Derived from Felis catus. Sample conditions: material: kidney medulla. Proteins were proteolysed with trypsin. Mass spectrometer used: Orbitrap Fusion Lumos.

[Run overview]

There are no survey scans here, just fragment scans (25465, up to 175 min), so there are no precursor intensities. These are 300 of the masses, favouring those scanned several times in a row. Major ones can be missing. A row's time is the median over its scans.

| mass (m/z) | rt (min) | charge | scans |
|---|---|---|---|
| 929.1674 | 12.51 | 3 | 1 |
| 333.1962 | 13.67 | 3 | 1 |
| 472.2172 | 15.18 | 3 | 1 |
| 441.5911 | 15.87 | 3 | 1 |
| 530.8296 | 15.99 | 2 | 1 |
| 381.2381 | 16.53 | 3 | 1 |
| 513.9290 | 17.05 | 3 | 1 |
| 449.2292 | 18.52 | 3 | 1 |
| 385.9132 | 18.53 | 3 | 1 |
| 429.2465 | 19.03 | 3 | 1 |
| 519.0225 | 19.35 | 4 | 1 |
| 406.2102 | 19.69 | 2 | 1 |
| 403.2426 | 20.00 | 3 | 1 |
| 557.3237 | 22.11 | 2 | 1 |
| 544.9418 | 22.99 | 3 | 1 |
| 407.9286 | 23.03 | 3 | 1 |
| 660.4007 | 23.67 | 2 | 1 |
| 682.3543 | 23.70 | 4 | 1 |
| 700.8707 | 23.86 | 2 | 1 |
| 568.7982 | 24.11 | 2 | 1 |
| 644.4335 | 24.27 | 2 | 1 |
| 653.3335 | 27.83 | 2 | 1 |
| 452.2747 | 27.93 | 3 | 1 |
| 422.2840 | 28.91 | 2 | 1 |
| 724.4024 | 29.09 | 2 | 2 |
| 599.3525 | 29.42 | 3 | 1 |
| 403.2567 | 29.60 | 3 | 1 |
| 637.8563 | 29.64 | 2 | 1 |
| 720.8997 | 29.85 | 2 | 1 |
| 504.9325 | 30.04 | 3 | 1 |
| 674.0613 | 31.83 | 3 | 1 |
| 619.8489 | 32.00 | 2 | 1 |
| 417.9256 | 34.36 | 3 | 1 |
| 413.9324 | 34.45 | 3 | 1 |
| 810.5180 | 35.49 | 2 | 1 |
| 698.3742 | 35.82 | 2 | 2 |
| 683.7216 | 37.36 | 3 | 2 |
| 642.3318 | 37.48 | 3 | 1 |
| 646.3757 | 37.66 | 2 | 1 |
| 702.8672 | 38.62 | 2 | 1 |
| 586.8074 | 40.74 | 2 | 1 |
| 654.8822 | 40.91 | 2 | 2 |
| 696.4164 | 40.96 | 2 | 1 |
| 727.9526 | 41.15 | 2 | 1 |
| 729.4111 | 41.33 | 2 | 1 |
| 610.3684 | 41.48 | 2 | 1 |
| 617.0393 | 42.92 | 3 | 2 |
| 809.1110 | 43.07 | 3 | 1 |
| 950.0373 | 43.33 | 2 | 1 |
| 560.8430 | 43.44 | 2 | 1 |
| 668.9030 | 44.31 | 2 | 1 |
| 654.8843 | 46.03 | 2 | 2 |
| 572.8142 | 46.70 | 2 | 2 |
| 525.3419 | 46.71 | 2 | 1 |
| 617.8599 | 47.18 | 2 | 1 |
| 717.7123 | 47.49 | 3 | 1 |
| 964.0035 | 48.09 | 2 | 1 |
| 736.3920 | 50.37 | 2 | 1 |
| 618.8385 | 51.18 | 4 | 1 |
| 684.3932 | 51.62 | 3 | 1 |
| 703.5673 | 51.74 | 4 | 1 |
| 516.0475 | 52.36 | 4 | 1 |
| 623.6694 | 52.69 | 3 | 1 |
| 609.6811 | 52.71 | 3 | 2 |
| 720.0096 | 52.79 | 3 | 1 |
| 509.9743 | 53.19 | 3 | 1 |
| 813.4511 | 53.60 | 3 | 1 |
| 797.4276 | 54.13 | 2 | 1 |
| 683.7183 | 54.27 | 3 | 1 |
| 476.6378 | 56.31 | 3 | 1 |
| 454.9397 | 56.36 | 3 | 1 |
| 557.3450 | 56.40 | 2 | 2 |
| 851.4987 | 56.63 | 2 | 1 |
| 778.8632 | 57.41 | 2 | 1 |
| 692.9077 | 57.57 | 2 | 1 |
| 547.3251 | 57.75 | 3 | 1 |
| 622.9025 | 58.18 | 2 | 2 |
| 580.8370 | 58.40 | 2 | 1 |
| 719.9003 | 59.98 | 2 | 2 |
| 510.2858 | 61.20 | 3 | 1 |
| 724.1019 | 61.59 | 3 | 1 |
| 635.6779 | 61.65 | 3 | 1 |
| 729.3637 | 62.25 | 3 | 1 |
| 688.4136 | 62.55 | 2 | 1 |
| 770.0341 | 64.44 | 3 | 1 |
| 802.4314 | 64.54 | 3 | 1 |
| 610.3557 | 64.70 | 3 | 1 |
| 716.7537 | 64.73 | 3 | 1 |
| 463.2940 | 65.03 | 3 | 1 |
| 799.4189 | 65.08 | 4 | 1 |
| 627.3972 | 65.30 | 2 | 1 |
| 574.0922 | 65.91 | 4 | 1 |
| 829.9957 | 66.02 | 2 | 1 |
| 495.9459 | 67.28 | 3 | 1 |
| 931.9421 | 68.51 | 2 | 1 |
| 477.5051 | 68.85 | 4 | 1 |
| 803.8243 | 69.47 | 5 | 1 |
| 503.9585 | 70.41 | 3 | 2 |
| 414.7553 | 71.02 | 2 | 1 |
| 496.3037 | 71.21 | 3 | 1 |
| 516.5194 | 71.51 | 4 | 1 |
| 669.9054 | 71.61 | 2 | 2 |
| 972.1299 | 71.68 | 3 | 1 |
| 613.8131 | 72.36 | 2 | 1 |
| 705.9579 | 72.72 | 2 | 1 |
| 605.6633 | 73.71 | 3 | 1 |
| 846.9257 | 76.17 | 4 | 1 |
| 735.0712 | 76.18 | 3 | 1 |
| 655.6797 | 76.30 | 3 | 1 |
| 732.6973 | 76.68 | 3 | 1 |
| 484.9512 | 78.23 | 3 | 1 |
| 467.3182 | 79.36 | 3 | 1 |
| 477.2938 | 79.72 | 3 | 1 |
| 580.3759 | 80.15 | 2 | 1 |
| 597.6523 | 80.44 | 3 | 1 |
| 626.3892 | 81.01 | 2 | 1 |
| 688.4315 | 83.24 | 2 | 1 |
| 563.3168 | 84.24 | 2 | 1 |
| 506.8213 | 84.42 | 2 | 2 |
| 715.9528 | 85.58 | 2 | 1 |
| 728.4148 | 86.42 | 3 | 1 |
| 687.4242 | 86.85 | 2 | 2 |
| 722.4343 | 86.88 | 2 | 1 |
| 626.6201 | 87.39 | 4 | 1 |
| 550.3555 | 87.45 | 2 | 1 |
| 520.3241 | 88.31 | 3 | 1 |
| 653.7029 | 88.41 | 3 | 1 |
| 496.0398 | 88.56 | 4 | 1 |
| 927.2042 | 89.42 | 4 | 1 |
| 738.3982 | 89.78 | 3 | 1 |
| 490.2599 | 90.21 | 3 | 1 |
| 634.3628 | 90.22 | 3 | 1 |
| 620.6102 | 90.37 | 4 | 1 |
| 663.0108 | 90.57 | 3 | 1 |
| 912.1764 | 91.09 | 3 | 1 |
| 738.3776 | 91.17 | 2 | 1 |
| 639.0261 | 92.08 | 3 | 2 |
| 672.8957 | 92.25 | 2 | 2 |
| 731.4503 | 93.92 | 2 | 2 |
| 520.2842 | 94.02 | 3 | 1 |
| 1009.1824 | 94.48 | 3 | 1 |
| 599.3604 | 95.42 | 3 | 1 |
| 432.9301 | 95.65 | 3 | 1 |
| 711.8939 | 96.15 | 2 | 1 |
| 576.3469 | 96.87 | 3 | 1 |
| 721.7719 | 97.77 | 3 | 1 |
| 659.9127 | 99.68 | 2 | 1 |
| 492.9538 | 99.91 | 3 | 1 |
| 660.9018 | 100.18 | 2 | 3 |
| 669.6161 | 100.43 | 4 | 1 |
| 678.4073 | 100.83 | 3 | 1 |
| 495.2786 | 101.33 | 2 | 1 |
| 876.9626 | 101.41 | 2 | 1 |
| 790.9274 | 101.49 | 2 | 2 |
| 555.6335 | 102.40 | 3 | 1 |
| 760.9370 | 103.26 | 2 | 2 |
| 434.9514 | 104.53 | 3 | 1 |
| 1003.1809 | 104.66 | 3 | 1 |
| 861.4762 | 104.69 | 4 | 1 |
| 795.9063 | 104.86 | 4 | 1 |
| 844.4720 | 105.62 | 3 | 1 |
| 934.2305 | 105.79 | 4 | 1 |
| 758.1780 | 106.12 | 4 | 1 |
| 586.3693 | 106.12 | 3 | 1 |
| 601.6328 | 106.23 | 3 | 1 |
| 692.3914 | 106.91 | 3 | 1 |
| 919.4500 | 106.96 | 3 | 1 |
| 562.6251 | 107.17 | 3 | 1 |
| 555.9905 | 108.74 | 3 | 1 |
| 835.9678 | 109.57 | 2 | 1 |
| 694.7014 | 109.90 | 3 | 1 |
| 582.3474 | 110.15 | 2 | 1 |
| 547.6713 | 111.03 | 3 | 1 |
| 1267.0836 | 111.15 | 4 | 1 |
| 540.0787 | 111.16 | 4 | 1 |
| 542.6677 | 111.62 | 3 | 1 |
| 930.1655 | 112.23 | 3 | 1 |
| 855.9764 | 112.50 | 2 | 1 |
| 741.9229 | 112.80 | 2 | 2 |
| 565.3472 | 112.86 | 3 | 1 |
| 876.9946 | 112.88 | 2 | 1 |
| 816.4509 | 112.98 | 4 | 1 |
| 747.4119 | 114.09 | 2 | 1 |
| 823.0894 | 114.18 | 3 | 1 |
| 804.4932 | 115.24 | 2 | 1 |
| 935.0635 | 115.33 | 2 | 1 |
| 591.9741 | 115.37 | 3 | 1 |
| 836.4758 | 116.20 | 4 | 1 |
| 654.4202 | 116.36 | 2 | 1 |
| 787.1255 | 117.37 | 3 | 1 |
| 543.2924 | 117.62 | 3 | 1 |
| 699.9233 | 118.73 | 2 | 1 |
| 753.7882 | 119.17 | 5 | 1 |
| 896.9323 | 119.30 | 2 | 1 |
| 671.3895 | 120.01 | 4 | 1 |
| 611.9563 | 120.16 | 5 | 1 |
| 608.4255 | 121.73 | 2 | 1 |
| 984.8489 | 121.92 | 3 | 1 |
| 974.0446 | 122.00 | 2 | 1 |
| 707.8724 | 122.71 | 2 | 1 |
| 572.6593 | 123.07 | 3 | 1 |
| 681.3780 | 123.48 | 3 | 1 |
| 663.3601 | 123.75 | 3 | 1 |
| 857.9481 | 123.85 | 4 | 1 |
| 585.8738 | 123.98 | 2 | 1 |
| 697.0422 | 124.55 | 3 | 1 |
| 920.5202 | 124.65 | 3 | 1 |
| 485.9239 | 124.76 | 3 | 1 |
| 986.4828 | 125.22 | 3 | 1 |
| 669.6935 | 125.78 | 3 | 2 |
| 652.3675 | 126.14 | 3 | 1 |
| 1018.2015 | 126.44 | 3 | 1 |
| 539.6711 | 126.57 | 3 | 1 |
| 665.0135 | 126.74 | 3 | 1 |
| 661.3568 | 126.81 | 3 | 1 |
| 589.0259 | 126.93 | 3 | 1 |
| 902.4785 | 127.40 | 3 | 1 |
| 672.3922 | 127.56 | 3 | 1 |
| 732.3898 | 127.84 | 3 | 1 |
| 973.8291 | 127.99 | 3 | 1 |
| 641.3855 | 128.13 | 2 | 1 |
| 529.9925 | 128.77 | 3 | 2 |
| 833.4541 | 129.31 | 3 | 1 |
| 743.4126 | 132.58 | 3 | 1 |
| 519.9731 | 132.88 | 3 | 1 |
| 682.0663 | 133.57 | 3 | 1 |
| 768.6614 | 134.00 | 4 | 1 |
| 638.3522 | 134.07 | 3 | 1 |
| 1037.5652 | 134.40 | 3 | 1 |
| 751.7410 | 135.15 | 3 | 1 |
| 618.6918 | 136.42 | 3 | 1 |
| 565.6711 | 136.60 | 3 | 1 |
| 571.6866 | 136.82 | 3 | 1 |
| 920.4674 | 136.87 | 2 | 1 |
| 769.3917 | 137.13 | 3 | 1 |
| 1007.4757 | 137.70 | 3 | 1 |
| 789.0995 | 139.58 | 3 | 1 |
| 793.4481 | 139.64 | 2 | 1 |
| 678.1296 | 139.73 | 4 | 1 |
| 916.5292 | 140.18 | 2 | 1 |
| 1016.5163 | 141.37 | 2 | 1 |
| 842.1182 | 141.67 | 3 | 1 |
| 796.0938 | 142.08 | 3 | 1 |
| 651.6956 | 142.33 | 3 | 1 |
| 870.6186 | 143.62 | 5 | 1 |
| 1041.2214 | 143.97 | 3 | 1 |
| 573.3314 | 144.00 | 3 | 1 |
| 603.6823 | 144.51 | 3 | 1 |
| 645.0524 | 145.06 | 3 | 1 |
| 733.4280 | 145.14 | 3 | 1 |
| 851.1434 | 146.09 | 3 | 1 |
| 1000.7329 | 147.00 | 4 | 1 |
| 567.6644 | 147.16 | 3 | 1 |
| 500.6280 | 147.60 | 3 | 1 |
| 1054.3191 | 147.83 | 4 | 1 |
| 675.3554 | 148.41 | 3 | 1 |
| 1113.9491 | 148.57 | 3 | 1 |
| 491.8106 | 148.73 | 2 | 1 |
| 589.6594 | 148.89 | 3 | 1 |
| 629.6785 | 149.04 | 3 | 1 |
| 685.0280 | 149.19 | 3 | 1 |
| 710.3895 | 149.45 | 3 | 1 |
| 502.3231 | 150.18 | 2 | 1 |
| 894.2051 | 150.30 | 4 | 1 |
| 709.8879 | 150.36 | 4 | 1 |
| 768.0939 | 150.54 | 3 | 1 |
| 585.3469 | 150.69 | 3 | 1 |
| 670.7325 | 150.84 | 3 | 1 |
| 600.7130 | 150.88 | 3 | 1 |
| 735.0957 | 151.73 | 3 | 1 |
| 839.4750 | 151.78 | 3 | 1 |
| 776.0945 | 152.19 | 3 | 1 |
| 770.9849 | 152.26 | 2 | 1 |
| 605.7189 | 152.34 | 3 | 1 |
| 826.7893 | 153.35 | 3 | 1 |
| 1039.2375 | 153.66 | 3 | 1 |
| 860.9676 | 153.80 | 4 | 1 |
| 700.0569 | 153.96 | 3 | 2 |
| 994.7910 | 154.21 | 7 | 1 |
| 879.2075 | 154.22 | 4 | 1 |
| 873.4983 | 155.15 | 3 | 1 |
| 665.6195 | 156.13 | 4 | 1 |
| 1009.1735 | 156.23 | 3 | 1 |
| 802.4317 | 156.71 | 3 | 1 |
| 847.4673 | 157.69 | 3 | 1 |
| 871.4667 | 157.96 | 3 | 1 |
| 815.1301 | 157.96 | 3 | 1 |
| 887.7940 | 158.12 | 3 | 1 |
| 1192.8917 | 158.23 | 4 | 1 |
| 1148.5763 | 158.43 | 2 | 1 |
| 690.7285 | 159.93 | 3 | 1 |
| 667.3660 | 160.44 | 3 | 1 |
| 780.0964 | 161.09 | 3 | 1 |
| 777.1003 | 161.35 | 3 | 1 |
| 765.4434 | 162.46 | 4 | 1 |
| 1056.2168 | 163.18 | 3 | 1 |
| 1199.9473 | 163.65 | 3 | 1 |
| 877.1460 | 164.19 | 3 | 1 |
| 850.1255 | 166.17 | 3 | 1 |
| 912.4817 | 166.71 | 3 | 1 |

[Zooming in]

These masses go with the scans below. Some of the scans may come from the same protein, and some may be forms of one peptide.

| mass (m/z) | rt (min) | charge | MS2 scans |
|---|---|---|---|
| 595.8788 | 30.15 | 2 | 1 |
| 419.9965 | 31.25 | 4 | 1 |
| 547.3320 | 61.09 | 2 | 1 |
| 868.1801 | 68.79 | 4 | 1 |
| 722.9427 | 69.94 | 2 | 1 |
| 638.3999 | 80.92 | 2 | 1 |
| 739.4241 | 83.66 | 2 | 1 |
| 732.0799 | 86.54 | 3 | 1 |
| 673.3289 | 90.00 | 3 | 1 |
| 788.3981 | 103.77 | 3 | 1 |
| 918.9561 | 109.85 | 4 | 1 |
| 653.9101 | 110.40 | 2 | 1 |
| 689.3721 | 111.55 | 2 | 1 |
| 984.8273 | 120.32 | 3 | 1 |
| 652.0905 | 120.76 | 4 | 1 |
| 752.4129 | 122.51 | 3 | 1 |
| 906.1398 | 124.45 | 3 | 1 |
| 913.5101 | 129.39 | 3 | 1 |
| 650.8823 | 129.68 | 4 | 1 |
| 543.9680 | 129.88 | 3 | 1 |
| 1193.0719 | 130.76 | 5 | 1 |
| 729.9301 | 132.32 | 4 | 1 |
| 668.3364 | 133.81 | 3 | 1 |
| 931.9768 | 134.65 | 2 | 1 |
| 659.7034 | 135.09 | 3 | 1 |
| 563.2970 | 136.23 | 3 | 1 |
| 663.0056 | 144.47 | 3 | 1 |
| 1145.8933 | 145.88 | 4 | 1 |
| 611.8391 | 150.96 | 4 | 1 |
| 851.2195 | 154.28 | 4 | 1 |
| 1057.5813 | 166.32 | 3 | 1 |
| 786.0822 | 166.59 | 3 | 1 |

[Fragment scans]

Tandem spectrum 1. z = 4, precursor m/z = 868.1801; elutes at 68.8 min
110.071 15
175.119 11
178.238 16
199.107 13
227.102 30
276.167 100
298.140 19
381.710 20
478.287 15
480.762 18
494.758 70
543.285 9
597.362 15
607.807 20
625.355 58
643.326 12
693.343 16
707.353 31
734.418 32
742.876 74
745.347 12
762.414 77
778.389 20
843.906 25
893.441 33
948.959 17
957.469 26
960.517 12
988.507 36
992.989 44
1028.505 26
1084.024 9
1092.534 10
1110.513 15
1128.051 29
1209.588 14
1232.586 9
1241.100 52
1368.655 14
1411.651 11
Fragment matches: nothing assigned
Candidate: no reliable match

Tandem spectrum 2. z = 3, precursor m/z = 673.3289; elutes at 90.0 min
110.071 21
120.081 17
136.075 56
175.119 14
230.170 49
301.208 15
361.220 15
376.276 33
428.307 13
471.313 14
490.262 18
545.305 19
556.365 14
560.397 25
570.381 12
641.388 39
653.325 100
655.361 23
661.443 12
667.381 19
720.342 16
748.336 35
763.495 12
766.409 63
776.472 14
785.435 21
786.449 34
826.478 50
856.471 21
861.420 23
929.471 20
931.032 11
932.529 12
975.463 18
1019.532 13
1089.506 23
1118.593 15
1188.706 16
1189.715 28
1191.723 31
Fragment matches: 175.12 y1 +R | 361.22 y3 +VS | 490.26 y4 +E | 653.33 y5 +Y | 766.41 y6 +I | 929.47 y7 +Y | 748.34 b6 | 861.42 b7 +L | 975.46 b8 +N | 1089.51 b9 +N | 720.34 a6 | 120.08 Imm-F | 136.08 Imm-Y
Candidate: NNRESFLNNYIYEVSR
ID confidence: 99%
From: Albumin domain-containing protein (AFM, A0ABI7XHI1)

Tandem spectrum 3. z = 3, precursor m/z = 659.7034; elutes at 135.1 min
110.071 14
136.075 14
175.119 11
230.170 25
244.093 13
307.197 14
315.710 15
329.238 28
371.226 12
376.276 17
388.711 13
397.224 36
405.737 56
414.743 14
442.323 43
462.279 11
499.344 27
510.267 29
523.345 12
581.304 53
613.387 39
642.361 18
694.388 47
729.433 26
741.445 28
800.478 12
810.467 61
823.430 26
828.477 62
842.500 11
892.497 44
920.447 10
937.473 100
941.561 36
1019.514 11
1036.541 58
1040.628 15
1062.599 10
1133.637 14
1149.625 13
Fragment matches: 175.12 y1 +R | 510.27 y4 +FTS | 581.30 y5 +A | 694.39 y6 +L | 823.43 y7 +E | 937.47 y8 +N | 1036.54 y9 +V | 1149.63 y10 +L | 329.24 b1 +(+229.16)-V | 442.32 b2 +I | 499.34 b3 +G | 613.39 b4 +N | 741.45 b5 +Q | 828.48 b6 +S | 941.56 b7 +L | 1040.63 b8 +V | 920.45 y8-NH3 | 1019.51 y9-NH3 | 810.47 b6-H2O | 800.48 a6 | 244.09 int(NE) | 230.17 cleaved tag
Candidate: (+229.16)-VIGNQSLVNELAFTSR
ID confidence: 99%
From: Enoyl-CoA hydratase 1 (ECH1, A0ABI8AAK7)

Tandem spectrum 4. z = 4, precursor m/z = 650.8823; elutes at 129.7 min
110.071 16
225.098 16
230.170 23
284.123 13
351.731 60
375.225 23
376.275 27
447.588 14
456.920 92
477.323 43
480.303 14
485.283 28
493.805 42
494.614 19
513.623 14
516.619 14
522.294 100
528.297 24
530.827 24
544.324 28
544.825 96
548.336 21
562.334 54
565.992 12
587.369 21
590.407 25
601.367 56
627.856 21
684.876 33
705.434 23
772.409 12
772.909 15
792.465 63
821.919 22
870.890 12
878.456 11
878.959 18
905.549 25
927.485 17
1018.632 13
Fragment matches: 376.28 y1 +K(+229.16) | 477.32 y2 +T | 590.41 y3 +L | 705.43 y4 +D | 792.47 y5 +S | 905.55 y6 +L | 1018.63 y7 +L | 351.73 b2++ +(+229.16)-K(+229.16)N(+0.98) | 493.81 b6++ | 562.33 b7++ +H | 375.23 b7+++ | 627.86 b8++ +M | 684.88 b9++ +N | 456.92 b9+++ | 494.61 b10+++ +I | 528.30 b11+++ +T | 565.99 b12+++ +L | 110.07 Imm-H | 230.17 cleaved tag
Candidate: (+229.16)-K(+229.16)N(+0.98)GGLGHMNITLLSDLTK(+229.16)
ID confidence: 99%
From: Thioredoxin-dependent peroxide reductase, mitochondrial (PRDX3, A0ABI7WRS3)

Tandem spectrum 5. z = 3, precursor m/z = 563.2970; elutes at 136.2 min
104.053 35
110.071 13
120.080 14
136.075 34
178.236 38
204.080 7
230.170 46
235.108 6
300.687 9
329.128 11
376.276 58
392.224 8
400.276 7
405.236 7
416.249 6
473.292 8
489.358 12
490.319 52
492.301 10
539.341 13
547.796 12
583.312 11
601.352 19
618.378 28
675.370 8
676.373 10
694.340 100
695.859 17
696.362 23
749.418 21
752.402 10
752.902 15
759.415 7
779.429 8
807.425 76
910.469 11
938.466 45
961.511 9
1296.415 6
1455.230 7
Fragment matches: 376.28 y1 +K(+229.16) | 490.32 y2 +N | 618.38 y3 +Q | 749.42 y4 +M | 416.25 b1 +(+229.16)-W | 694.34 b3 +YD | 807.43 b4 +L | 938.47 b5 +M | 473.29 y2-NH3 | 601.35 y3-NH3 | 779.43 a4 | 910.47 a5 | 104.05 Imm-M | 136.08 Imm-Y | 230.17 cleaved tag
Candidate: (+229.16)-WYDLMMQNK(+229.16) picked at isotope +1
ID confidence: 99%
From: Succinate-semialdehyde dehydrogenase (ALDH5A1, A0ABI7ZDB1)

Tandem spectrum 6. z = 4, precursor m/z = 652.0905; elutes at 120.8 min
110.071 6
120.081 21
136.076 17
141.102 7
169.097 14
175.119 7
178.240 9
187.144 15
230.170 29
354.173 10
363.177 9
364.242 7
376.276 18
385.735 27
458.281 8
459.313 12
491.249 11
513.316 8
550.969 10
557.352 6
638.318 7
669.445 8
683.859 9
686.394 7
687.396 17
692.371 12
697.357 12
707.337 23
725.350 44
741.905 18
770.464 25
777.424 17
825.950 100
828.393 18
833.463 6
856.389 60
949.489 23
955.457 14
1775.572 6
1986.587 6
Fragment matches: 175.12 y1 +R | 513.32 y4 +PQL | 770.46 y6 +TR | 385.74 y6++ | 692.37 y11++ | 741.91 y12++ +V | 777.42 y13++ +A | 825.95 y14++ +P | 550.97 y14+++ | 491.25 b2 +(+229.16)-TC(+57.02) | 638.32 b3 +F | 725.35 b4 +S | 856.39 b5 +M | 955.46 b6 +V | 683.86 y11-NH3++ | 707.34 b4-H2O | 697.36 a4 | 828.39 a5 | 141.10 int(PA-CO) | 169.10 int(PA) | 120.08 Imm-F | 230.17 cleaved tag
Candidate: (+229.16)-TC(+57.02)FSMVPAVQQELDTRPQLR
ID confidence: 99%
From: Isochorismatase domain containing 2 (A0ABI7ZZQ1)

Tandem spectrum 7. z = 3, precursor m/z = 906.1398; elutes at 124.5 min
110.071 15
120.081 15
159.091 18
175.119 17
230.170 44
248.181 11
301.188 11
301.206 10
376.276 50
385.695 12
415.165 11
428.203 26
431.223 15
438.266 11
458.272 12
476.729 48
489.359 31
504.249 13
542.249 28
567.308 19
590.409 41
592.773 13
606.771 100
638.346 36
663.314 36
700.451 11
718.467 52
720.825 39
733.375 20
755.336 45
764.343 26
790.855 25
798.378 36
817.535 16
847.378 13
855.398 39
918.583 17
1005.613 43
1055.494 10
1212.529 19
Fragment matches: 376.28 y1 +K(+229.16) | 489.36 y2 +L | 590.41 y3 +T | 718.47 y4 +Q | 817.54 y5 +V | 918.58 y6 +T | 1005.61 y7 +S | 301.21 b1 +(+229.16)-A | 438.27 b2 +H | 567.31 b3 +E | 638.35 b4 +A | 798.38 b5 +C(+57.02) | 855.40 b6 +G | 428.20 b6++ | 476.73 b7++ +P | 542.25 b8++ +M | 1212.53 b9 +E | 606.77 b9++ | 663.31 b10++ +I | 720.83 b11++ +D | 764.34 b12++ +S | 700.45 y4-H2O | 755.34 b12-H2O++ | 790.86 b13-H2O++ | 1055.49 b18-NH3++ | 415.17 int(GPME) | 110.07 Imm-H | 230.17 cleaved tag
Candidate: (+229.16)-AHEAC(+57.02)GPMEIDSALSTVQTLK(+229.16)
ID confidence: 99%
From: Talin 2 (TLN2, A0ABI7ZL41)

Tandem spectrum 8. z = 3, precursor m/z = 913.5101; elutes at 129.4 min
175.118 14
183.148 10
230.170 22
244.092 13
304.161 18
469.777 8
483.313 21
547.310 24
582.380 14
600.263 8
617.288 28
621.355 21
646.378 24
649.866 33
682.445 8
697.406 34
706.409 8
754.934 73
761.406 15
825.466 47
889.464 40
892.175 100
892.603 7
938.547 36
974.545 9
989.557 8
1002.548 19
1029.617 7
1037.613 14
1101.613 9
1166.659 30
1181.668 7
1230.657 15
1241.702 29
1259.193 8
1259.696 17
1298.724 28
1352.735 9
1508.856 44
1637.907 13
Fragment matches: 175.12 y1 +R | 304.16 y2 +E | 617.29 y5 +PSE | 974.55 y6 +K(+229.16) | 1241.70 y9 +PGL | 621.36 y9++ | 1298.72 y10 +G | 649.87 y10++ | 706.41 y11++ +L | 1508.86 y12 +P | 754.93 y12++ | 1637.91 y13 +E | 989.56 y16++ +QLV | 1181.67 y20++ | 547.31 b3 +(+229.16)-M(+15.99)GL | 646.38 b4 +V | 761.41 b5 +D | 889.46 b6 +Q | 1002.55 b7 +L | 1101.61 b8 +V | 1230.66 b9 +E | 600.26 y5-NH3 | 697.41 y11-H2O++ | 483.31 b3-CH4SO | 582.38 b4-CH4SO | 825.47 b6-CH4SO | 938.55 b7-CH4SO | 1037.61 b8-CH4SO | 1166.66 b9-CH4SO | 892.18 parent-CH4SO+++ | 244.09 int(DQ) | 230.17 cleaved tag
Candidate: (+229.16)-M(+15.99)GLVDQLVEPLGPGLK(+229.16)PSEER
ID confidence: 99%
From: enoyl-CoA hydratase (HADHA, A0ABI7XMS2)

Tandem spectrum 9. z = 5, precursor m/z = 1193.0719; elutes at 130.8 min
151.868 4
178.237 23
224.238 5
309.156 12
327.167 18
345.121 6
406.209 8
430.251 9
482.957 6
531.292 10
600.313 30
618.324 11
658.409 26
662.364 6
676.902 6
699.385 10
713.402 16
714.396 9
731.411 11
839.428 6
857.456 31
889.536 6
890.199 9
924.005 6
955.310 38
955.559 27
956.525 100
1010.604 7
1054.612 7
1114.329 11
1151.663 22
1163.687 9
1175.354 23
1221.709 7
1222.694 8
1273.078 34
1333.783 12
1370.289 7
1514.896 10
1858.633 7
Fragment matches: nothing assigned
Candidate: no reliable match

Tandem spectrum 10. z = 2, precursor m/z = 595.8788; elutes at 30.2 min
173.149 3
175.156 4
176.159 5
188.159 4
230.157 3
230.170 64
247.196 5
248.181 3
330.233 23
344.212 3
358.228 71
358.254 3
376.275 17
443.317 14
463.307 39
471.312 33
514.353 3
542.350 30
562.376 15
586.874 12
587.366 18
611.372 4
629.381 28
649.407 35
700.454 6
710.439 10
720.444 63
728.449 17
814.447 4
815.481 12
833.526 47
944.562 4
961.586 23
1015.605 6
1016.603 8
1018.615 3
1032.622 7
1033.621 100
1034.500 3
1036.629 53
Fragment matches: 376.28 y1 +K(+229.16) | 463.31 y2 +S | 562.38 y3 +V | 649.41 y4 +S | 720.44 y5 +A | 833.53 y6 +I | 358.23 b1 +(+229.16)-Q | 471.31 b2 +I | 542.35 b3 +A | 629.38 b4 +S | 728.45 b5 +V | 815.48 b6 +S | 611.37 b4-H2O | 710.44 b5-H2O | 330.23 a1 | 443.32 a2 | 514.35 a3 | 700.45 a5 | 586.87 parent-H2O++ | 587.37 parent-NH3++ | 230.17 cleaved tag
Candidate: (+229.16)-QIASVSK(+229.16)
ID confidence: 99%
From: enoyl-CoA hydratase (HADHA, A0ABI7XMS2)

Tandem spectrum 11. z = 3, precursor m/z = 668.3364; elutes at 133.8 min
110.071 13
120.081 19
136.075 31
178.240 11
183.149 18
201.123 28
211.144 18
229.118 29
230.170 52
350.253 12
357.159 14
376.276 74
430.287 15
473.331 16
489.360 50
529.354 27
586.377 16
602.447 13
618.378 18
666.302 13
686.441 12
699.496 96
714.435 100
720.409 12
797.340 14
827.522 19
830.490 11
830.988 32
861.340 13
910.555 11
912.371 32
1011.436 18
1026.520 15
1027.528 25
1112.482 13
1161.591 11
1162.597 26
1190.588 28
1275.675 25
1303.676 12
Fragment matches: 861.34 y7 | 430.29 b2 +(+229.16)-TV | 529.35 b3 +V | 586.38 b4 +G | 714.44 b5 +Q | 827.52 b6 +I | 797.34 y7-CH4SO | 912.37 y8-CH4SO | 1011.44 y9-CH4SO | 1112.48 y10-CH4SO | 910.56 b7-H2O | 686.44 a5 | 136.08 Imm-Y | 230.17 cleaved tag
Candidate: (+229.16)-TVVGQITVDM(+15.99)MYGGMR
ID confidence: 30%
Lower-ranked matches: (+229.16)-TVVGQITVDMM(+15.99)YGGMR, probability 30%; (+229.16)-TVVGQITVDMMYGGM(+15.99)R, probability 25%
Localization is not certain.
From: Citrate synthase (CS, A0ABI7ZYG6)

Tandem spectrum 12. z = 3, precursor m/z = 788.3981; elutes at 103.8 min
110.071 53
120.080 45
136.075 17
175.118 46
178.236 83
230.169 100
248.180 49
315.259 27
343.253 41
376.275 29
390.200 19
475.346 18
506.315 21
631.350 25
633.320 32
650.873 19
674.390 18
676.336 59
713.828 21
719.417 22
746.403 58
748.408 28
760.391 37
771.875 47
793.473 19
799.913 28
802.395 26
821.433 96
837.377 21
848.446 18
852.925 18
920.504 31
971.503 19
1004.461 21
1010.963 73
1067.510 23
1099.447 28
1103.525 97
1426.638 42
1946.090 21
Fragment matches: 175.12 y1 +R | 631.35 y6 | 760.39 y7 +E | 1004.46 y9 +ED | 771.88 y14++ | 1010.96 y17++ +YWE | 343.25 b1 +(+229.16)-I | 506.32 b2 +Y | 821.43 b4 +WE | 920.50 b5 +V | 802.40 b11++ | 1426.64 y13-NH3 | 713.83 y13-NH3++ | 674.39 b3-H2O | 315.26 a1 | 136.08 Imm-Y | 230.17 cleaved tag
Candidate: (+229.16)-IYWEVPGEREDEAQGSLR
ID confidence: 90%
From: Ammonium transporter Rh type B (RHBG, A0ABI7XDF3)

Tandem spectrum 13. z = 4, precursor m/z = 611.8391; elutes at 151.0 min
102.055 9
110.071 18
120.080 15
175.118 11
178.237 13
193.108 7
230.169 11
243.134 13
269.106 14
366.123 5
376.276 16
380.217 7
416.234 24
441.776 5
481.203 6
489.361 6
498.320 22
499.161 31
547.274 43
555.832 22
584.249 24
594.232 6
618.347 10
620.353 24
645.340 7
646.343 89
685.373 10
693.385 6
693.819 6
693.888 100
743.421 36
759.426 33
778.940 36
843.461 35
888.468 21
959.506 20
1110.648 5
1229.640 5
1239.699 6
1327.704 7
Fragment matches: 175.12 y1 +R | 441.78 y5++ | 498.32 y6++ +L | 1110.65 y7 +D | 555.83 y7++ | 1239.70 y8 +E | 620.35 y8++ | 693.89 y9++ +F | 743.42 y10++ +V | 778.94 y11++ +A | 843.46 y12++ +E | 416.23 b2 +(+229.16)-AD | 547.27 b3 +M | 646.34 b4 +V | 759.43 b5 +I | 888.47 b6 +E | 959.51 b7 +A | 685.37 y9-NH3++ | 618.35 a4 | 243.13 int(IE) | 102.06 Imm-E | 110.07 Imm-H | 120.08 Imm-F | 230.17 cleaved tag
Candidate: (+229.16)-ADMVIEAVFEDLNVK(+229.16)HR
ID confidence: 99%
From: enoyl-CoA hydratase (HADHA, A0ABI7XMS2)

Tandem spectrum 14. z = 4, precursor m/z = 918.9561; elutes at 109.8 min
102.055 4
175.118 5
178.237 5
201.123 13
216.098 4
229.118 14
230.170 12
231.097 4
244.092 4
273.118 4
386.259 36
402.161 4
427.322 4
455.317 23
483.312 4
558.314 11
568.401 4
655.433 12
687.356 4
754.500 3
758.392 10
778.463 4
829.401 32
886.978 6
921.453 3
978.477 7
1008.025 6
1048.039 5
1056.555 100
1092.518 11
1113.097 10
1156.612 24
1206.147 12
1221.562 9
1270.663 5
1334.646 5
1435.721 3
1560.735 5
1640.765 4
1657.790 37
Fragment matches: nothing assigned
Candidate: unassigned

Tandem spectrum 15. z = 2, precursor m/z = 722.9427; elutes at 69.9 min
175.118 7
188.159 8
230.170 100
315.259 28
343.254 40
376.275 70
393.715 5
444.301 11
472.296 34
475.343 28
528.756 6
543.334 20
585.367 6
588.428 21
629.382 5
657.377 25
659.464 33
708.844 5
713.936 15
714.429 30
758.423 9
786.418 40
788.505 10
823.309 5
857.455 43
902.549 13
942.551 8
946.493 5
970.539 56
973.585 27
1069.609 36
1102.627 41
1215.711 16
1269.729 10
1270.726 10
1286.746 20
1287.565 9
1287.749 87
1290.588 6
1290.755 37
Fragment matches: 376.28 y1 +K(+229.16) | 475.34 y2 +V | 588.43 y3 +L | 659.46 y4 +A | 788.51 y5 +E | 902.55 y6 +N | 973.59 y7 +A | 1102.63 y8 +E | 343.25 b1 +(+229.16)-I | 472.30 b2 +E | 543.33 b3 +A | 657.38 b4 +N | 786.42 b5 +E | 857.46 b6 +A | 970.54 b7 +L | 1069.61 b8 +V | 315.26 a1 | 444.30 a2 | 629.38 a4 | 758.42 a5 | 942.55 a7 | 713.94 parent-H2O++ | 714.43 parent-NH3++ | 230.17 cleaved tag
Candidate: (+229.16)-IEANEALVK(+229.16)
ID confidence: 99%
From: ATP synthase F(1) complex subunit delta, mitochondrial (ATP5F1D, A0ABI7ZYB1)

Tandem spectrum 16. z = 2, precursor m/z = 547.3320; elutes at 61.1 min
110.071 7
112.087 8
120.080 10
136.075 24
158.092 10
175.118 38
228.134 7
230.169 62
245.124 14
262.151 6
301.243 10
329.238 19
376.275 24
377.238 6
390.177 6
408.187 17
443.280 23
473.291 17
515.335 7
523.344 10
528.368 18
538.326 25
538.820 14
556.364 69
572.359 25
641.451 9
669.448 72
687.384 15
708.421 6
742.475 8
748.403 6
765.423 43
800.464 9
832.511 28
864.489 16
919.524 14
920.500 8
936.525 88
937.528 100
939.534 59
Fragment matches: 175.12 y1 +R | 262.15 y2 +S | 765.42 y6 | 329.24 b1 +(+229.16)-V | 443.28 b2 +N | 556.36 b3 +L | 669.45 b4 +I | 832.51 b5 +Y | 158.09 y1-NH3 | 245.12 y2-NH3 | 408.19 y3-NH3 | 748.40 y6-NH3 | 301.24 a1 | 528.37 a3 | 641.45 a4 | 538.33 parent-H2O++ | 538.82 parent-NH3++ | 228.13 int(NL) | 112.09 Imm-R-NH3 | 136.08 Imm-Y | 230.17 cleaved tag
Candidate: (+229.16)-VNLIYSR
ID confidence: 99%
From: Enoyl-CoA hydratase 1 (ECH1, A0ABI8AAK7)

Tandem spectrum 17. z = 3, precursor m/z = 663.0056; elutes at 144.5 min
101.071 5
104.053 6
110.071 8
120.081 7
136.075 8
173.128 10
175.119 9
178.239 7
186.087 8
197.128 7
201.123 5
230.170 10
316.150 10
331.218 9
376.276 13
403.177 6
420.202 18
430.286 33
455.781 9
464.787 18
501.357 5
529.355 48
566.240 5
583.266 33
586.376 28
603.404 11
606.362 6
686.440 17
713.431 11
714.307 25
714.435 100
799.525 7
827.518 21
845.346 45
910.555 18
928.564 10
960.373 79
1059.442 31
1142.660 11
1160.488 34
Fragment matches: 175.12 y1 +R | 420.20 y4 +GGM | 583.27 y5 +Y | 714.31 y6 +M | 845.35 y7 +M | 960.37 y8 +D | 1059.44 y9 +V | 1160.49 y10 +T | 331.22 b1 +(+229.16)-T | 430.29 b2 +V | 529.36 b3 +V | 586.38 b4 +G | 714.44 b5 +Q | 827.52 b6 +I | 928.56 b7 +T | 1142.66 b9 +VD | 403.18 y4-NH3 | 566.24 y5-NH3 | 910.56 b7-H2O | 501.36 a3 | 686.44 a5 | 799.53 a6 | 173.13 int(TV-CO) | 186.09 int(GQ) | 201.12 int(TV) | 316.15 int(TVD) | 101.07 Imm-Q | 104.05 Imm-M | 136.08 Imm-Y | 230.17 cleaved tag
Candidate: (+229.16)-TVVGQITVDMMYGGMR
ID confidence: 99%
From: Citrate synthase (CS, A0ABI7ZYG6)

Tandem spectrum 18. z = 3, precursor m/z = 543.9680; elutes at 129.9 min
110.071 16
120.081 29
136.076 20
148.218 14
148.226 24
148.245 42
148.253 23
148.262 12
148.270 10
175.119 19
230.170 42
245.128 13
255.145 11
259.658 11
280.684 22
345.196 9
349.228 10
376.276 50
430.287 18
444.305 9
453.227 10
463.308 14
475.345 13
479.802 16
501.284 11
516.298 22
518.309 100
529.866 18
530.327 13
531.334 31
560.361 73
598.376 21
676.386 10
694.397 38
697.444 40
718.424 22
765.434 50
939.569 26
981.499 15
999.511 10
Fragment matches: 175.12 y1 +R | 518.31 y4 +PFV | 259.66 y4++ | 718.42 y6 +SI | 444.31 b2 +(+229.16)-LT | 531.33 b3 +S | 694.40 b4 +Y | 765.43 b5 +A | 999.51 b7 +M(+15.99)S | 501.28 y4-NH3 | 676.39 b4-H2O | 981.50 b7-H2O | 120.08 Imm-F | 136.08 Imm-Y | 230.17 cleaved tag
Candidate: (+229.16)-LTSYAM(+15.99)SIPFVR
ID confidence: 99%
From: enoyl-CoA hydratase (HADHA, A0ABI7XMS2)

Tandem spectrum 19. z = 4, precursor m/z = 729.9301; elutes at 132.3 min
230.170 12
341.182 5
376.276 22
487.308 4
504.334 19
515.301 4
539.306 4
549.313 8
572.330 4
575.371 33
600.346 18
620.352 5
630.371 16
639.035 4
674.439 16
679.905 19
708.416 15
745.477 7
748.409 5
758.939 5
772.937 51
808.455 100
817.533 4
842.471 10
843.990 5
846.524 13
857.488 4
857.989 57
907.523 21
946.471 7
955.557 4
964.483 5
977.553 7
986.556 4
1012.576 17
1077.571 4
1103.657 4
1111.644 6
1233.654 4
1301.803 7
Fragment matches: 376.28 y1 +K(+229.16) | 504.33 y2 +Q | 575.37 y3 +A | 674.44 y4 +V | 745.48 y5 +A | 846.52 y6 +T | 1103.66 y9 +TGV | 1301.80 y11 +VV | 630.37 b7++ | 679.91 b8++ +V | 708.42 b9++ +G | 772.94 b10++ +E | 808.46 b11++ +A | 857.99 b12++ +V | 907.52 b13++ +V | 986.56 b15++ +TG | 487.31 y2-NH3 | 977.55 b15-H2O++ | 230.17 cleaved tag
Candidate: (+229.16)-TK(+229.16)EQVTNVGEAVVTGVTAVAQK(+229.16)
ID confidence: 99%
From: Alpha-synuclein (SNCA, A0ABI7Y1E3)

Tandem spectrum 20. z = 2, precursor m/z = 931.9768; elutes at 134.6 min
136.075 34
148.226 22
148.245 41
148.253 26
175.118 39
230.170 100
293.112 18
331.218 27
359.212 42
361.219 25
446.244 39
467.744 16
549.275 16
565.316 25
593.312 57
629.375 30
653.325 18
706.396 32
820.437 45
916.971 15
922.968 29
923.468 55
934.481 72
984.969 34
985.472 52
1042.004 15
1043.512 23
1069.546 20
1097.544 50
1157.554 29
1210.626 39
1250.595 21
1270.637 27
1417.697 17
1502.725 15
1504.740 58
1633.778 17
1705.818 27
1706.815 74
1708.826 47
Relative to scan 2, the neutral mass is about 155.03 Da lighter. Recurring here: that scan's y1, y3 and y5. Moved by the same mass: scan 2's b6 to 593.31 (b3 here), b7 to 706.40 (b4 here), b8 to 820.44 (b5 here), b9 to 934.48 (b6 here).
Fragment matches: 175.12 y1 +R | 361.22 y3 +VS | 653.33 y5 +YE | 1043.51 y8 +NYI | 1157.55 y9 +N | 1270.64 y10 +L | 1417.70 y11 +F | 1504.74 y12 +S | 359.21 b1 +(+229.16)-E | 446.24 b2 +S | 593.31 b3 +F | 706.40 b4 +L | 820.44 b5 +N | 934.48 b6 +N | 1097.54 b7 +Y | 1210.63 b8 +I | 1502.73 b10 +YE | 331.22 a1 | 565.32 a3 | 1069.55 a7 | 922.97 parent-H2O++ | 923.47 parent-NH3++ | 293.11 int(YE) | 136.08 Imm-Y | 230.17 cleaved tag
Candidate: (+229.16)-ESFLNNYIYEVSR
ID confidence: 99%
From: Albumin domain-containing protein (AFM, A0ABI7XHI1)

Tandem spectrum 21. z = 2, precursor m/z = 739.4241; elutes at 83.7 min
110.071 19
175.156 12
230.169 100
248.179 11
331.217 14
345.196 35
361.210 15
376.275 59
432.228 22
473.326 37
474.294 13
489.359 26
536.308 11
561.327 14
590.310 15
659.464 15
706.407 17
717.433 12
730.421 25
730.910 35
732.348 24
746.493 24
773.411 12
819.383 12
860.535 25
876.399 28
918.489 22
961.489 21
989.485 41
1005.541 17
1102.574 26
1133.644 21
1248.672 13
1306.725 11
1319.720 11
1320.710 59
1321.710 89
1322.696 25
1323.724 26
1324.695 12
Fragment matches: 376.28 y1 +K(+229.16) | 489.36 y2 +I | 659.46 y4 +GI | 746.49 y5 +S | 860.54 y6 +N | 1133.64 y8 +SW | 345.20 b1 +(+229.16)-D | 432.23 b2 +S | 732.35 b4 +WN | 819.38 b5 +S | 876.40 b6 +G | 989.49 b7 +I | 1102.57 b8 +I | 590.31 a3 | 961.49 a7 | 730.42 parent-H2O++ | 730.91 parent-NH3++ | 230.17 cleaved tag
Candidate: (+229.16)-DSWNSGIIK(+229.16)
ID confidence: 99%
From: MICOS complex subunit MIC13 (A0ABI7ZTI4)

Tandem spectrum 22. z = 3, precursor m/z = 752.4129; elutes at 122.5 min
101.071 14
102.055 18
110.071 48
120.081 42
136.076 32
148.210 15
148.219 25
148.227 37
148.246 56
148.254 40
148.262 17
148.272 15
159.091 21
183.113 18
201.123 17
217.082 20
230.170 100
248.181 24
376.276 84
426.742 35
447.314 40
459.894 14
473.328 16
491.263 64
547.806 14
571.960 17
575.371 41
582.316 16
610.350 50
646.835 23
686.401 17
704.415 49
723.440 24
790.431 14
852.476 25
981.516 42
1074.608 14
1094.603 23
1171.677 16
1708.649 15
Fragment matches: 376.28 y1 +K(+229.16) | 447.31 y2 +A | 575.37 y3 +Q | 704.42 y4 +E | 1074.61 y7 +EQL | 610.35 b4 | 723.44 b5 +L | 852.48 b6 +E | 426.74 b6++ | 981.52 b7 +E | 491.26 b7++ | 1094.60 b8 +L | 547.81 b8++ | 686.40 y4-H2O | 582.32 b9-H2O++ | 646.84 b10-H2O++ | 183.11 int(LS-H2O) | 201.12 int(LS) | 217.08 int(SE) | 101.07 Imm-Q | 102.06 Imm-E | 110.07 Imm-H | 230.17 cleaved tag
Candidate: (+229.16)-HATALEELSEQLEQAK(+229.16)
ID confidence: 99%
From: Myosin heavy chain 10 (MYH10, A0ABI7Z1Y0)

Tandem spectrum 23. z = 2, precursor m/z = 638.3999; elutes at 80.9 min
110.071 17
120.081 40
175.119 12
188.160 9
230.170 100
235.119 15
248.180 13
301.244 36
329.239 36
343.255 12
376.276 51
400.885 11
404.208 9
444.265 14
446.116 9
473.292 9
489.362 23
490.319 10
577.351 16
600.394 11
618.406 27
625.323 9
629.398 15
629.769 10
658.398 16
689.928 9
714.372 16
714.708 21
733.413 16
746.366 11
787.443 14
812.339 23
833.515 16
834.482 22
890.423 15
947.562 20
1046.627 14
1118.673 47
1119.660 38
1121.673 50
Fragment matches: nothing assigned
Candidate: unknown

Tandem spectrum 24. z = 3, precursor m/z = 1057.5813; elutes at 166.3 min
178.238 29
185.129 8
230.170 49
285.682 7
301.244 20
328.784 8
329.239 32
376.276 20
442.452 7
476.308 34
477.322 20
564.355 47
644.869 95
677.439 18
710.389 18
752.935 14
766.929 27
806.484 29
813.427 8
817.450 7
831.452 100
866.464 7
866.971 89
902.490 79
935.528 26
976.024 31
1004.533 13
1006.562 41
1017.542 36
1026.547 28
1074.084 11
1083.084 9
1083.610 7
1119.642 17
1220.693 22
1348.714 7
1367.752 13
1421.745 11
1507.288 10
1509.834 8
Fragment matches: 376.28 y1 +K(+229.16) | 477.32 y2 +T | 564.36 y3 +S | 677.44 y4 +I | 806.48 y5 +E | 935.53 y6 +E | 1006.56 y7 +A | 1119.64 y8 +L | 1220.69 y9 +T | 1367.75 y10 +F | 1509.83 y12 +AA | 1421.75 y21++ | 329.24 b1 +(+229.16)-V | 476.31 b2 +F | 644.87 b7++ | 710.39 b8++ +M | 766.93 b9++ +L | 831.45 b10++ +E | 866.97 b11++ +A | 902.49 b12++ +A | 976.02 b13++ +F | 1026.55 b14++ +T | 1083.08 b15++ +L | 1017.54 b14-H2O++ | 1074.08 b15-H2O++ | 301.24 a1 | 185.13 int(LA) | 813.43 int(PNK(+229.16)ED) | 230.17 cleaved tag
Candidate: (+229.16)-VFPNK(+229.16)EDMLEAAFTLAEEISTK(+229.16)
ID confidence: 99%
From: Enoyl-CoA hydratase 1 (ECH1, A0ABI8AAK7)

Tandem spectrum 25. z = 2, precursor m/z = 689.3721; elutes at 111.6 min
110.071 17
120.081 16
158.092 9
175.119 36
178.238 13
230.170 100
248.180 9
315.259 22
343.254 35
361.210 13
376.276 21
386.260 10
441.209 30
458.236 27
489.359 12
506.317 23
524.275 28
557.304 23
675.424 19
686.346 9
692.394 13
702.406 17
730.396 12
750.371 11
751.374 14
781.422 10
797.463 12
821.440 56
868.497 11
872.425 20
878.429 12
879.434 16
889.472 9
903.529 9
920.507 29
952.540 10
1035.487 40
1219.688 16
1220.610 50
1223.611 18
Against scan 12, this peptide measures about 985.44 Da lighter. Recurring here: scan 12's b1, b2, b4, b5 and y1.
Fragment matches: 175.12 y1 +R | 458.24 y4 +PGE | 557.30 y5 +V | 686.35 y6 +E | 872.43 y7 +W | 1035.49 y8 +Y | 343.25 b1 +(+229.16)-I | 506.32 b2 +Y | 692.39 b3 +W | 821.44 b4 +E | 920.51 b5 +V | 158.09 y1-NH3 | 441.21 y4-NH3 | 315.26 a1 | 230.17 cleaved tag
Candidate: (+229.16)-IYWEVPGER
ID confidence: 99%
From: Ammonium transporter Rh type B (RHBG, A0ABI7XDF3)

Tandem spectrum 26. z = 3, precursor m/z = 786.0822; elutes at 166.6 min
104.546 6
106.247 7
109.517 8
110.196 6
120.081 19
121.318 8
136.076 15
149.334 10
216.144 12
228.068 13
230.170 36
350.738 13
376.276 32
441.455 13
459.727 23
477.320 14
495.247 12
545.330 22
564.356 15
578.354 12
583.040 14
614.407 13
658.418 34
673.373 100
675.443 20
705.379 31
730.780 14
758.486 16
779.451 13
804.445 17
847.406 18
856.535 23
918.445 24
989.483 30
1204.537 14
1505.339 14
Against scan 24, this peptide measures about 814.50 Da lighter. Recurring here: that scan's y1, y2 and y3.
Fragment matches: 376.28 y1 +K(+229.16) | 477.32 y2 +T | 564.36 y3 +S | 847.41 b5 | 918.45 b6 +A | 989.48 b7 +A | 120.08 Imm-F | 230.17 cleaved tag
Candidate: (+229.16)-EDMLEAAFTLAEEISTK(+229.16)
ID confidence: 90%
From: Enoyl-CoA hydratase 1 (ECH1, A0ABI8AAK7)

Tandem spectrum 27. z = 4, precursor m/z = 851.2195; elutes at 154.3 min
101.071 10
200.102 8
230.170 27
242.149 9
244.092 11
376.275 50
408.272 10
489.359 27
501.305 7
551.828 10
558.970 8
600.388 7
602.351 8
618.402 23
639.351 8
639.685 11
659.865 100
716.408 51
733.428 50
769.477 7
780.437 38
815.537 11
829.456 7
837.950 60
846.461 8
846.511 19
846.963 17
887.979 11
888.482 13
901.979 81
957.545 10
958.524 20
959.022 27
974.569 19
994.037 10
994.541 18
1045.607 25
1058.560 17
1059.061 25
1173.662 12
Fragment matches: 376.28 y1 +K(+229.16) | 489.36 y2 +L | 618.40 y3 +E | 733.43 y4 +D | 846.51 y5 +I | 974.57 y6 +Q | 1045.61 y7 +A | 1173.66 y8 +Q | 815.54 b3 +(+229.16)-K(+229.16)LD | 408.27 b3++ | 501.31 b5++ +GE | 551.83 b6++ +T | 602.35 b7++ +T | 659.87 b8++ +D | 716.41 b9++ +L | 780.44 b10++ +Q | 837.95 b11++ +D | 901.98 b12++ +Q | 958.52 b13++ +I | 994.04 b14++ +A | 1058.56 b15++ +E | 600.39 y3-H2O | 957.55 y6-NH3 | 846.96 parent-NH3++++ | 200.10 int(QA) | 242.15 int(LQ) | 244.09 int(QD) | 101.07 Imm-Q | 230.17 cleaved tag | 959.02 b13++ iso1 | 994.54 b14++ iso1 | 1059.06 b15++ iso1
Candidate: (+229.16)-K(+229.16)LDGETTDLQDQIAELQAQIDELK(+229.16)
ID confidence: 99%
From: Myosin heavy chain 10 (MYH10, A0ABI7Z1Y0)

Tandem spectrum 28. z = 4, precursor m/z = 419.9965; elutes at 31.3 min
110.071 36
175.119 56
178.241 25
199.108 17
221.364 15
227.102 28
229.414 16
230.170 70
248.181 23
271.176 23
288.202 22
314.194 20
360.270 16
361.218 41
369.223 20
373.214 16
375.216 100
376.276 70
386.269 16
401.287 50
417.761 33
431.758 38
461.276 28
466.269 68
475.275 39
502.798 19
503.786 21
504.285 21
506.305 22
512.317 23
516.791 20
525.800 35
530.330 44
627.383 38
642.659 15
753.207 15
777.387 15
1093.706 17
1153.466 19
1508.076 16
Fragment matches: 175.12 y1 +R | 288.20 y2 +L | 401.29 y3 +L | 530.33 y4 +E | 627.38 y5 +P | 314.19 y5++ | 386.27 b1 +(+229.16)-R | 375.22 b4++ +HPE | 431.76 b5++ +L | 475.28 b6++ +S | 525.80 b7++ +T | 271.18 y2-NH3 | 512.32 y4-H2O | 506.31 b2-NH3 | 466.27 b6-H2O++ | 516.79 b7-H2O++ | 199.11 int(TP) | 227.10 int(PE) | 110.07 Imm-H | 230.17 cleaved tag
Candidate: (+229.16)-RHPELSTPELLR
ID confidence: 99%
From: Albumin domain-containing protein (AFM, A0ABI7XHI1)

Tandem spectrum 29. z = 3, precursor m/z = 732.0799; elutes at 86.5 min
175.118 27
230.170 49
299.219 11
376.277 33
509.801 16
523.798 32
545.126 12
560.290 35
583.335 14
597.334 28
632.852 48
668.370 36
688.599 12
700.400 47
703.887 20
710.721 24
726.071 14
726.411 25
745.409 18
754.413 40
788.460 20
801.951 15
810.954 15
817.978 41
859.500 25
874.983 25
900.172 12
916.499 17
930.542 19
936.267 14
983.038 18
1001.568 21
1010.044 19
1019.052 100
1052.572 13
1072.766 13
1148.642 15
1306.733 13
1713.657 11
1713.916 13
Fragment matches: 175.12 y1 +R | 788.46 y7 | 859.50 y8 +A | 930.54 y9 +A | 1001.57 y10 +A | 1148.64 y11 +F | 817.98 y13++ +K(+229.16)E | 560.29 b3 +(+229.16)-SQD | 523.80 b5++ +K(+229.16)E | 597.33 b6++ +F | 632.85 b7++ +A | 668.37 b8++ +A | 703.89 b9++ +A | 754.41 b10++ +T | 810.95 b11++ +I | 874.98 b12++ +Q | 745.41 b10-H2O++ | 801.95 b11-H2O++ | 916.50 b13-H2O++ | 726.07 parent-H2O+++ | 726.41 parent-NH3+++ | 230.17 cleaved tag
Candidate: (+229.16)-SQDK(+229.16)EFAAATIQTIGR
ID confidence: 99%
From: AP-3 complex subunit beta (AP3B1, A0ABI7Y2X3)

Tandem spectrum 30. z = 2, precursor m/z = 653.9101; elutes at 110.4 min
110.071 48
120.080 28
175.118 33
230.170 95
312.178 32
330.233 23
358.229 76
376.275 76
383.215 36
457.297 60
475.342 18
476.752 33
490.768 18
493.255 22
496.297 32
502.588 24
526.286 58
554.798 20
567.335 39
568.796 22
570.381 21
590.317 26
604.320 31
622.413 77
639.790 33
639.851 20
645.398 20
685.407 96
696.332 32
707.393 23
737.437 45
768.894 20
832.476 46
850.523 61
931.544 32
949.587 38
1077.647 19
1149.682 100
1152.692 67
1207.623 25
Fragment matches: 376.28 y1 +K(+229.16) | 475.34 y2 +V | 622.41 y3 +F | 737.44 y4 +D | 850.52 y5 +L | 949.59 y6 +V | 358.23 b1 +(+229.16)-Q | 457.30 b2 +V | 570.38 b3 +L | 685.41 b4 +D | 832.48 b5 +F | 931.54 b6 +V | 330.23 a1 | 645.40 parent-NH3++ | 120.08 Imm-F | 230.17 cleaved tag
Candidate: (+229.16)-QVLDFVK(+229.16)
ID confidence: 99%
From: FERM, ARHGEF and pleckstrin domain-containing protein 1 (FARP1, A0ABI7YJ78)

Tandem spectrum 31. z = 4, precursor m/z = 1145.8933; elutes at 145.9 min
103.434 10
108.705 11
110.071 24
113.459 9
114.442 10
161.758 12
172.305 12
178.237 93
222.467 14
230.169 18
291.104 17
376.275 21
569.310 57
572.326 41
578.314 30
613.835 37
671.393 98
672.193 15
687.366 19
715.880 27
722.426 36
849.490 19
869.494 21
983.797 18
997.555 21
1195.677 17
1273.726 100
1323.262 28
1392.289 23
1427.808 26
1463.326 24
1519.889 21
Fragment matches: 376.28 y1 +K(+229.16) | 722.43 y5 | 1273.73 y22++ | 849.49 y22+++ | 1323.26 y23++ +V | 572.33 b3 +(+229.16)-QVD | 671.39 b4 +V | 869.49 b6 +PT | 997.56 b7 +Q | 110.07 Imm-H | 230.17 cleaved tag
Candidate: (+229.16)-QVDVPTQTGAFGILAAHVPTLQVLRPGLVVVHAEDGTTSK(+229.16)
ID confidence: 60%
From: ATP synthase F(1) complex subunit delta, mitochondrial (ATP5F1D, A0ABI7ZYB1), if the peptide is right

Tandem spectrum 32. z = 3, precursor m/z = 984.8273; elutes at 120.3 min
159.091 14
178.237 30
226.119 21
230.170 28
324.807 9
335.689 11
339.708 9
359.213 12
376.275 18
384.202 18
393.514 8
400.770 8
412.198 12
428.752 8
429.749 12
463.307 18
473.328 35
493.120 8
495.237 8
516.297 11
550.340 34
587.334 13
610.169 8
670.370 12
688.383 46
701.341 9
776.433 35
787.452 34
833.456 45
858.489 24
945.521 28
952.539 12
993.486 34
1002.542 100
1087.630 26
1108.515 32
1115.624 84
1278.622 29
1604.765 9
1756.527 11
Fragment matches: nothing assigned
Candidate: unidentified

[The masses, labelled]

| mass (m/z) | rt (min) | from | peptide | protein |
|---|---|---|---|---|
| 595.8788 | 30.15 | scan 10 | (+229.16)-QIASVSK(+229.16) | HADHA |
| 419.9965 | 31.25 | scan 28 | (+229.16)-RHPELSTPELLR | AFM |
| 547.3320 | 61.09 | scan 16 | (+229.16)-VNLIYSR | ECH1 |
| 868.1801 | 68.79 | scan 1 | unknown | - |
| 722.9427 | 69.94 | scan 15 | (+229.16)-IEANEALVK(+229.16) | ATP5F1D |
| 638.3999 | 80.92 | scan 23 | unknown | - |
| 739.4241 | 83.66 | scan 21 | (+229.16)-DSWNSGIIK(+229.16) | MICOS complex subunit MIC13 (A0ABI7ZTI4) |
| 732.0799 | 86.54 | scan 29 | (+229.16)-SQDK(+229.16)EFAAATIQTIGR | AP3B1 |
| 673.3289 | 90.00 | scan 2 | NNRESFLNNYIYEVSR | AFM |
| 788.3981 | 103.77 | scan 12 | (+229.16)-IYWEVPGEREDEAQGSLR | RHBG |
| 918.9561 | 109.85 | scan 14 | unknown | - |
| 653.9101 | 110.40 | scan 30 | (+229.16)-QVLDFVK(+229.16) | FARP1 |
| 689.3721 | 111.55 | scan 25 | (+229.16)-IYWEVPGER | RHBG |
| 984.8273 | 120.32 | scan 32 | unknown | - |
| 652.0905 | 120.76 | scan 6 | (+229.16)-TC(+57.02)FSMVPAVQQELDTRPQLR | Isochorismatase domain containing 2 (A0ABI7ZZQ1) |
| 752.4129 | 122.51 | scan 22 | (+229.16)-HATALEELSEQLEQAK(+229.16) | MYH10 |
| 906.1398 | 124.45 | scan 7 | (+229.16)-AHEAC(+57.02)GPMEIDSALSTVQTLK(+229.16) | TLN2 |
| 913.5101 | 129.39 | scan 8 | (+229.16)-M(+15.99)GLVDQLVEPLGPGLK(+229.16)PSEER | HADHA |
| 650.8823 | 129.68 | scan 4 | (+229.16)-K(+229.16)N(+0.98)GGLGHMNITLLSDLTK(+229.16) | PRDX3 |
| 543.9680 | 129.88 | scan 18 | (+229.16)-LTSYAM(+15.99)SIPFVR | HADHA |
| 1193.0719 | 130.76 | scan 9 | unknown | - |
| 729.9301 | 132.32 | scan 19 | (+229.16)-TK(+229.16)EQVTNVGEAVVTGVTAVAQK(+229.16) | SNCA |
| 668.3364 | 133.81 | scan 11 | (+229.16)-TVVGQITVDM(+15.99)MYGGMR (site uncertain) | Citrate synthase (A0ABI7ZYG6) |
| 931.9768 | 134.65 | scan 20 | (+229.16)-ESFLNNYIYEVSR | AFM |
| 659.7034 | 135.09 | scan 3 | (+229.16)-VIGNQSLVNELAFTSR | ECH1 |
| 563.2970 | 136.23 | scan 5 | (+229.16)-WYDLMMQNK(+229.16) picked at isotope +1 | ALDH5A1 |
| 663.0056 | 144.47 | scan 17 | (+229.16)-TVVGQITVDMMYGGMR | Citrate synthase (A0ABI7ZYG6) |
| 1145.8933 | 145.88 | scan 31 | (+229.16)-QVDVPTQTGAFGILAAHVPTLQVLRPGLVVVHAEDGTTSK(+229.16) (uncertain) | ATP5F1D, if the peptide is right |
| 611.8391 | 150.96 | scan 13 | (+229.16)-ADMVIEAVFEDLNVK(+229.16)HR | HADHA |
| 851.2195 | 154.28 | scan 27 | (+229.16)-K(+229.16)LDGETTDLQDQIAELQAQIDELK(+229.16) | MYH10 |
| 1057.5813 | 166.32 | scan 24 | (+229.16)-VFPNK(+229.16)EDMLEAAFTLAEEISTK(+229.16) | ECH1 |
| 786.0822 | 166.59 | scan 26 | (+229.16)-EDMLEAAFTLAEEISTK(+229.16) | ECH1 |

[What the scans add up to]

- Scans 2, 20 and 28: 3 peptides of Albumin domain-containing protein (AFM, A0ABI7XHI1). These scans cover residues 153-168 and 361-372 of its 601 residues.
- Scans 3, 16, 24 and 26: 4 peptides of Enoyl-CoA hydratase 1 (ECH1, A0ABI8AAK7). These scans cover residues 207-222, 238-259 and 269-275 of its 320 residues.
- Scans 8, 10, 13 and 18: 4 peptides of enoyl-CoA hydratase (HADHA, A0ABI7XMS2). These scans cover residues 215-235, 268-279, 441-457 and 483-489 of its 791 residues.
- Scans 12 and 25: 2 peptides of Ammonium transporter Rh type B (RHBG, A0ABI7XDF3). These scans cover residues 519-536 of its 544 residues.
- Scans 22 and 27: 2 peptides of Myosin heavy chain 10 (MYH10, A0ABI7Z1Y0). These scans cover residues 1080-1103 and 1222-1237 of its 2026 residues.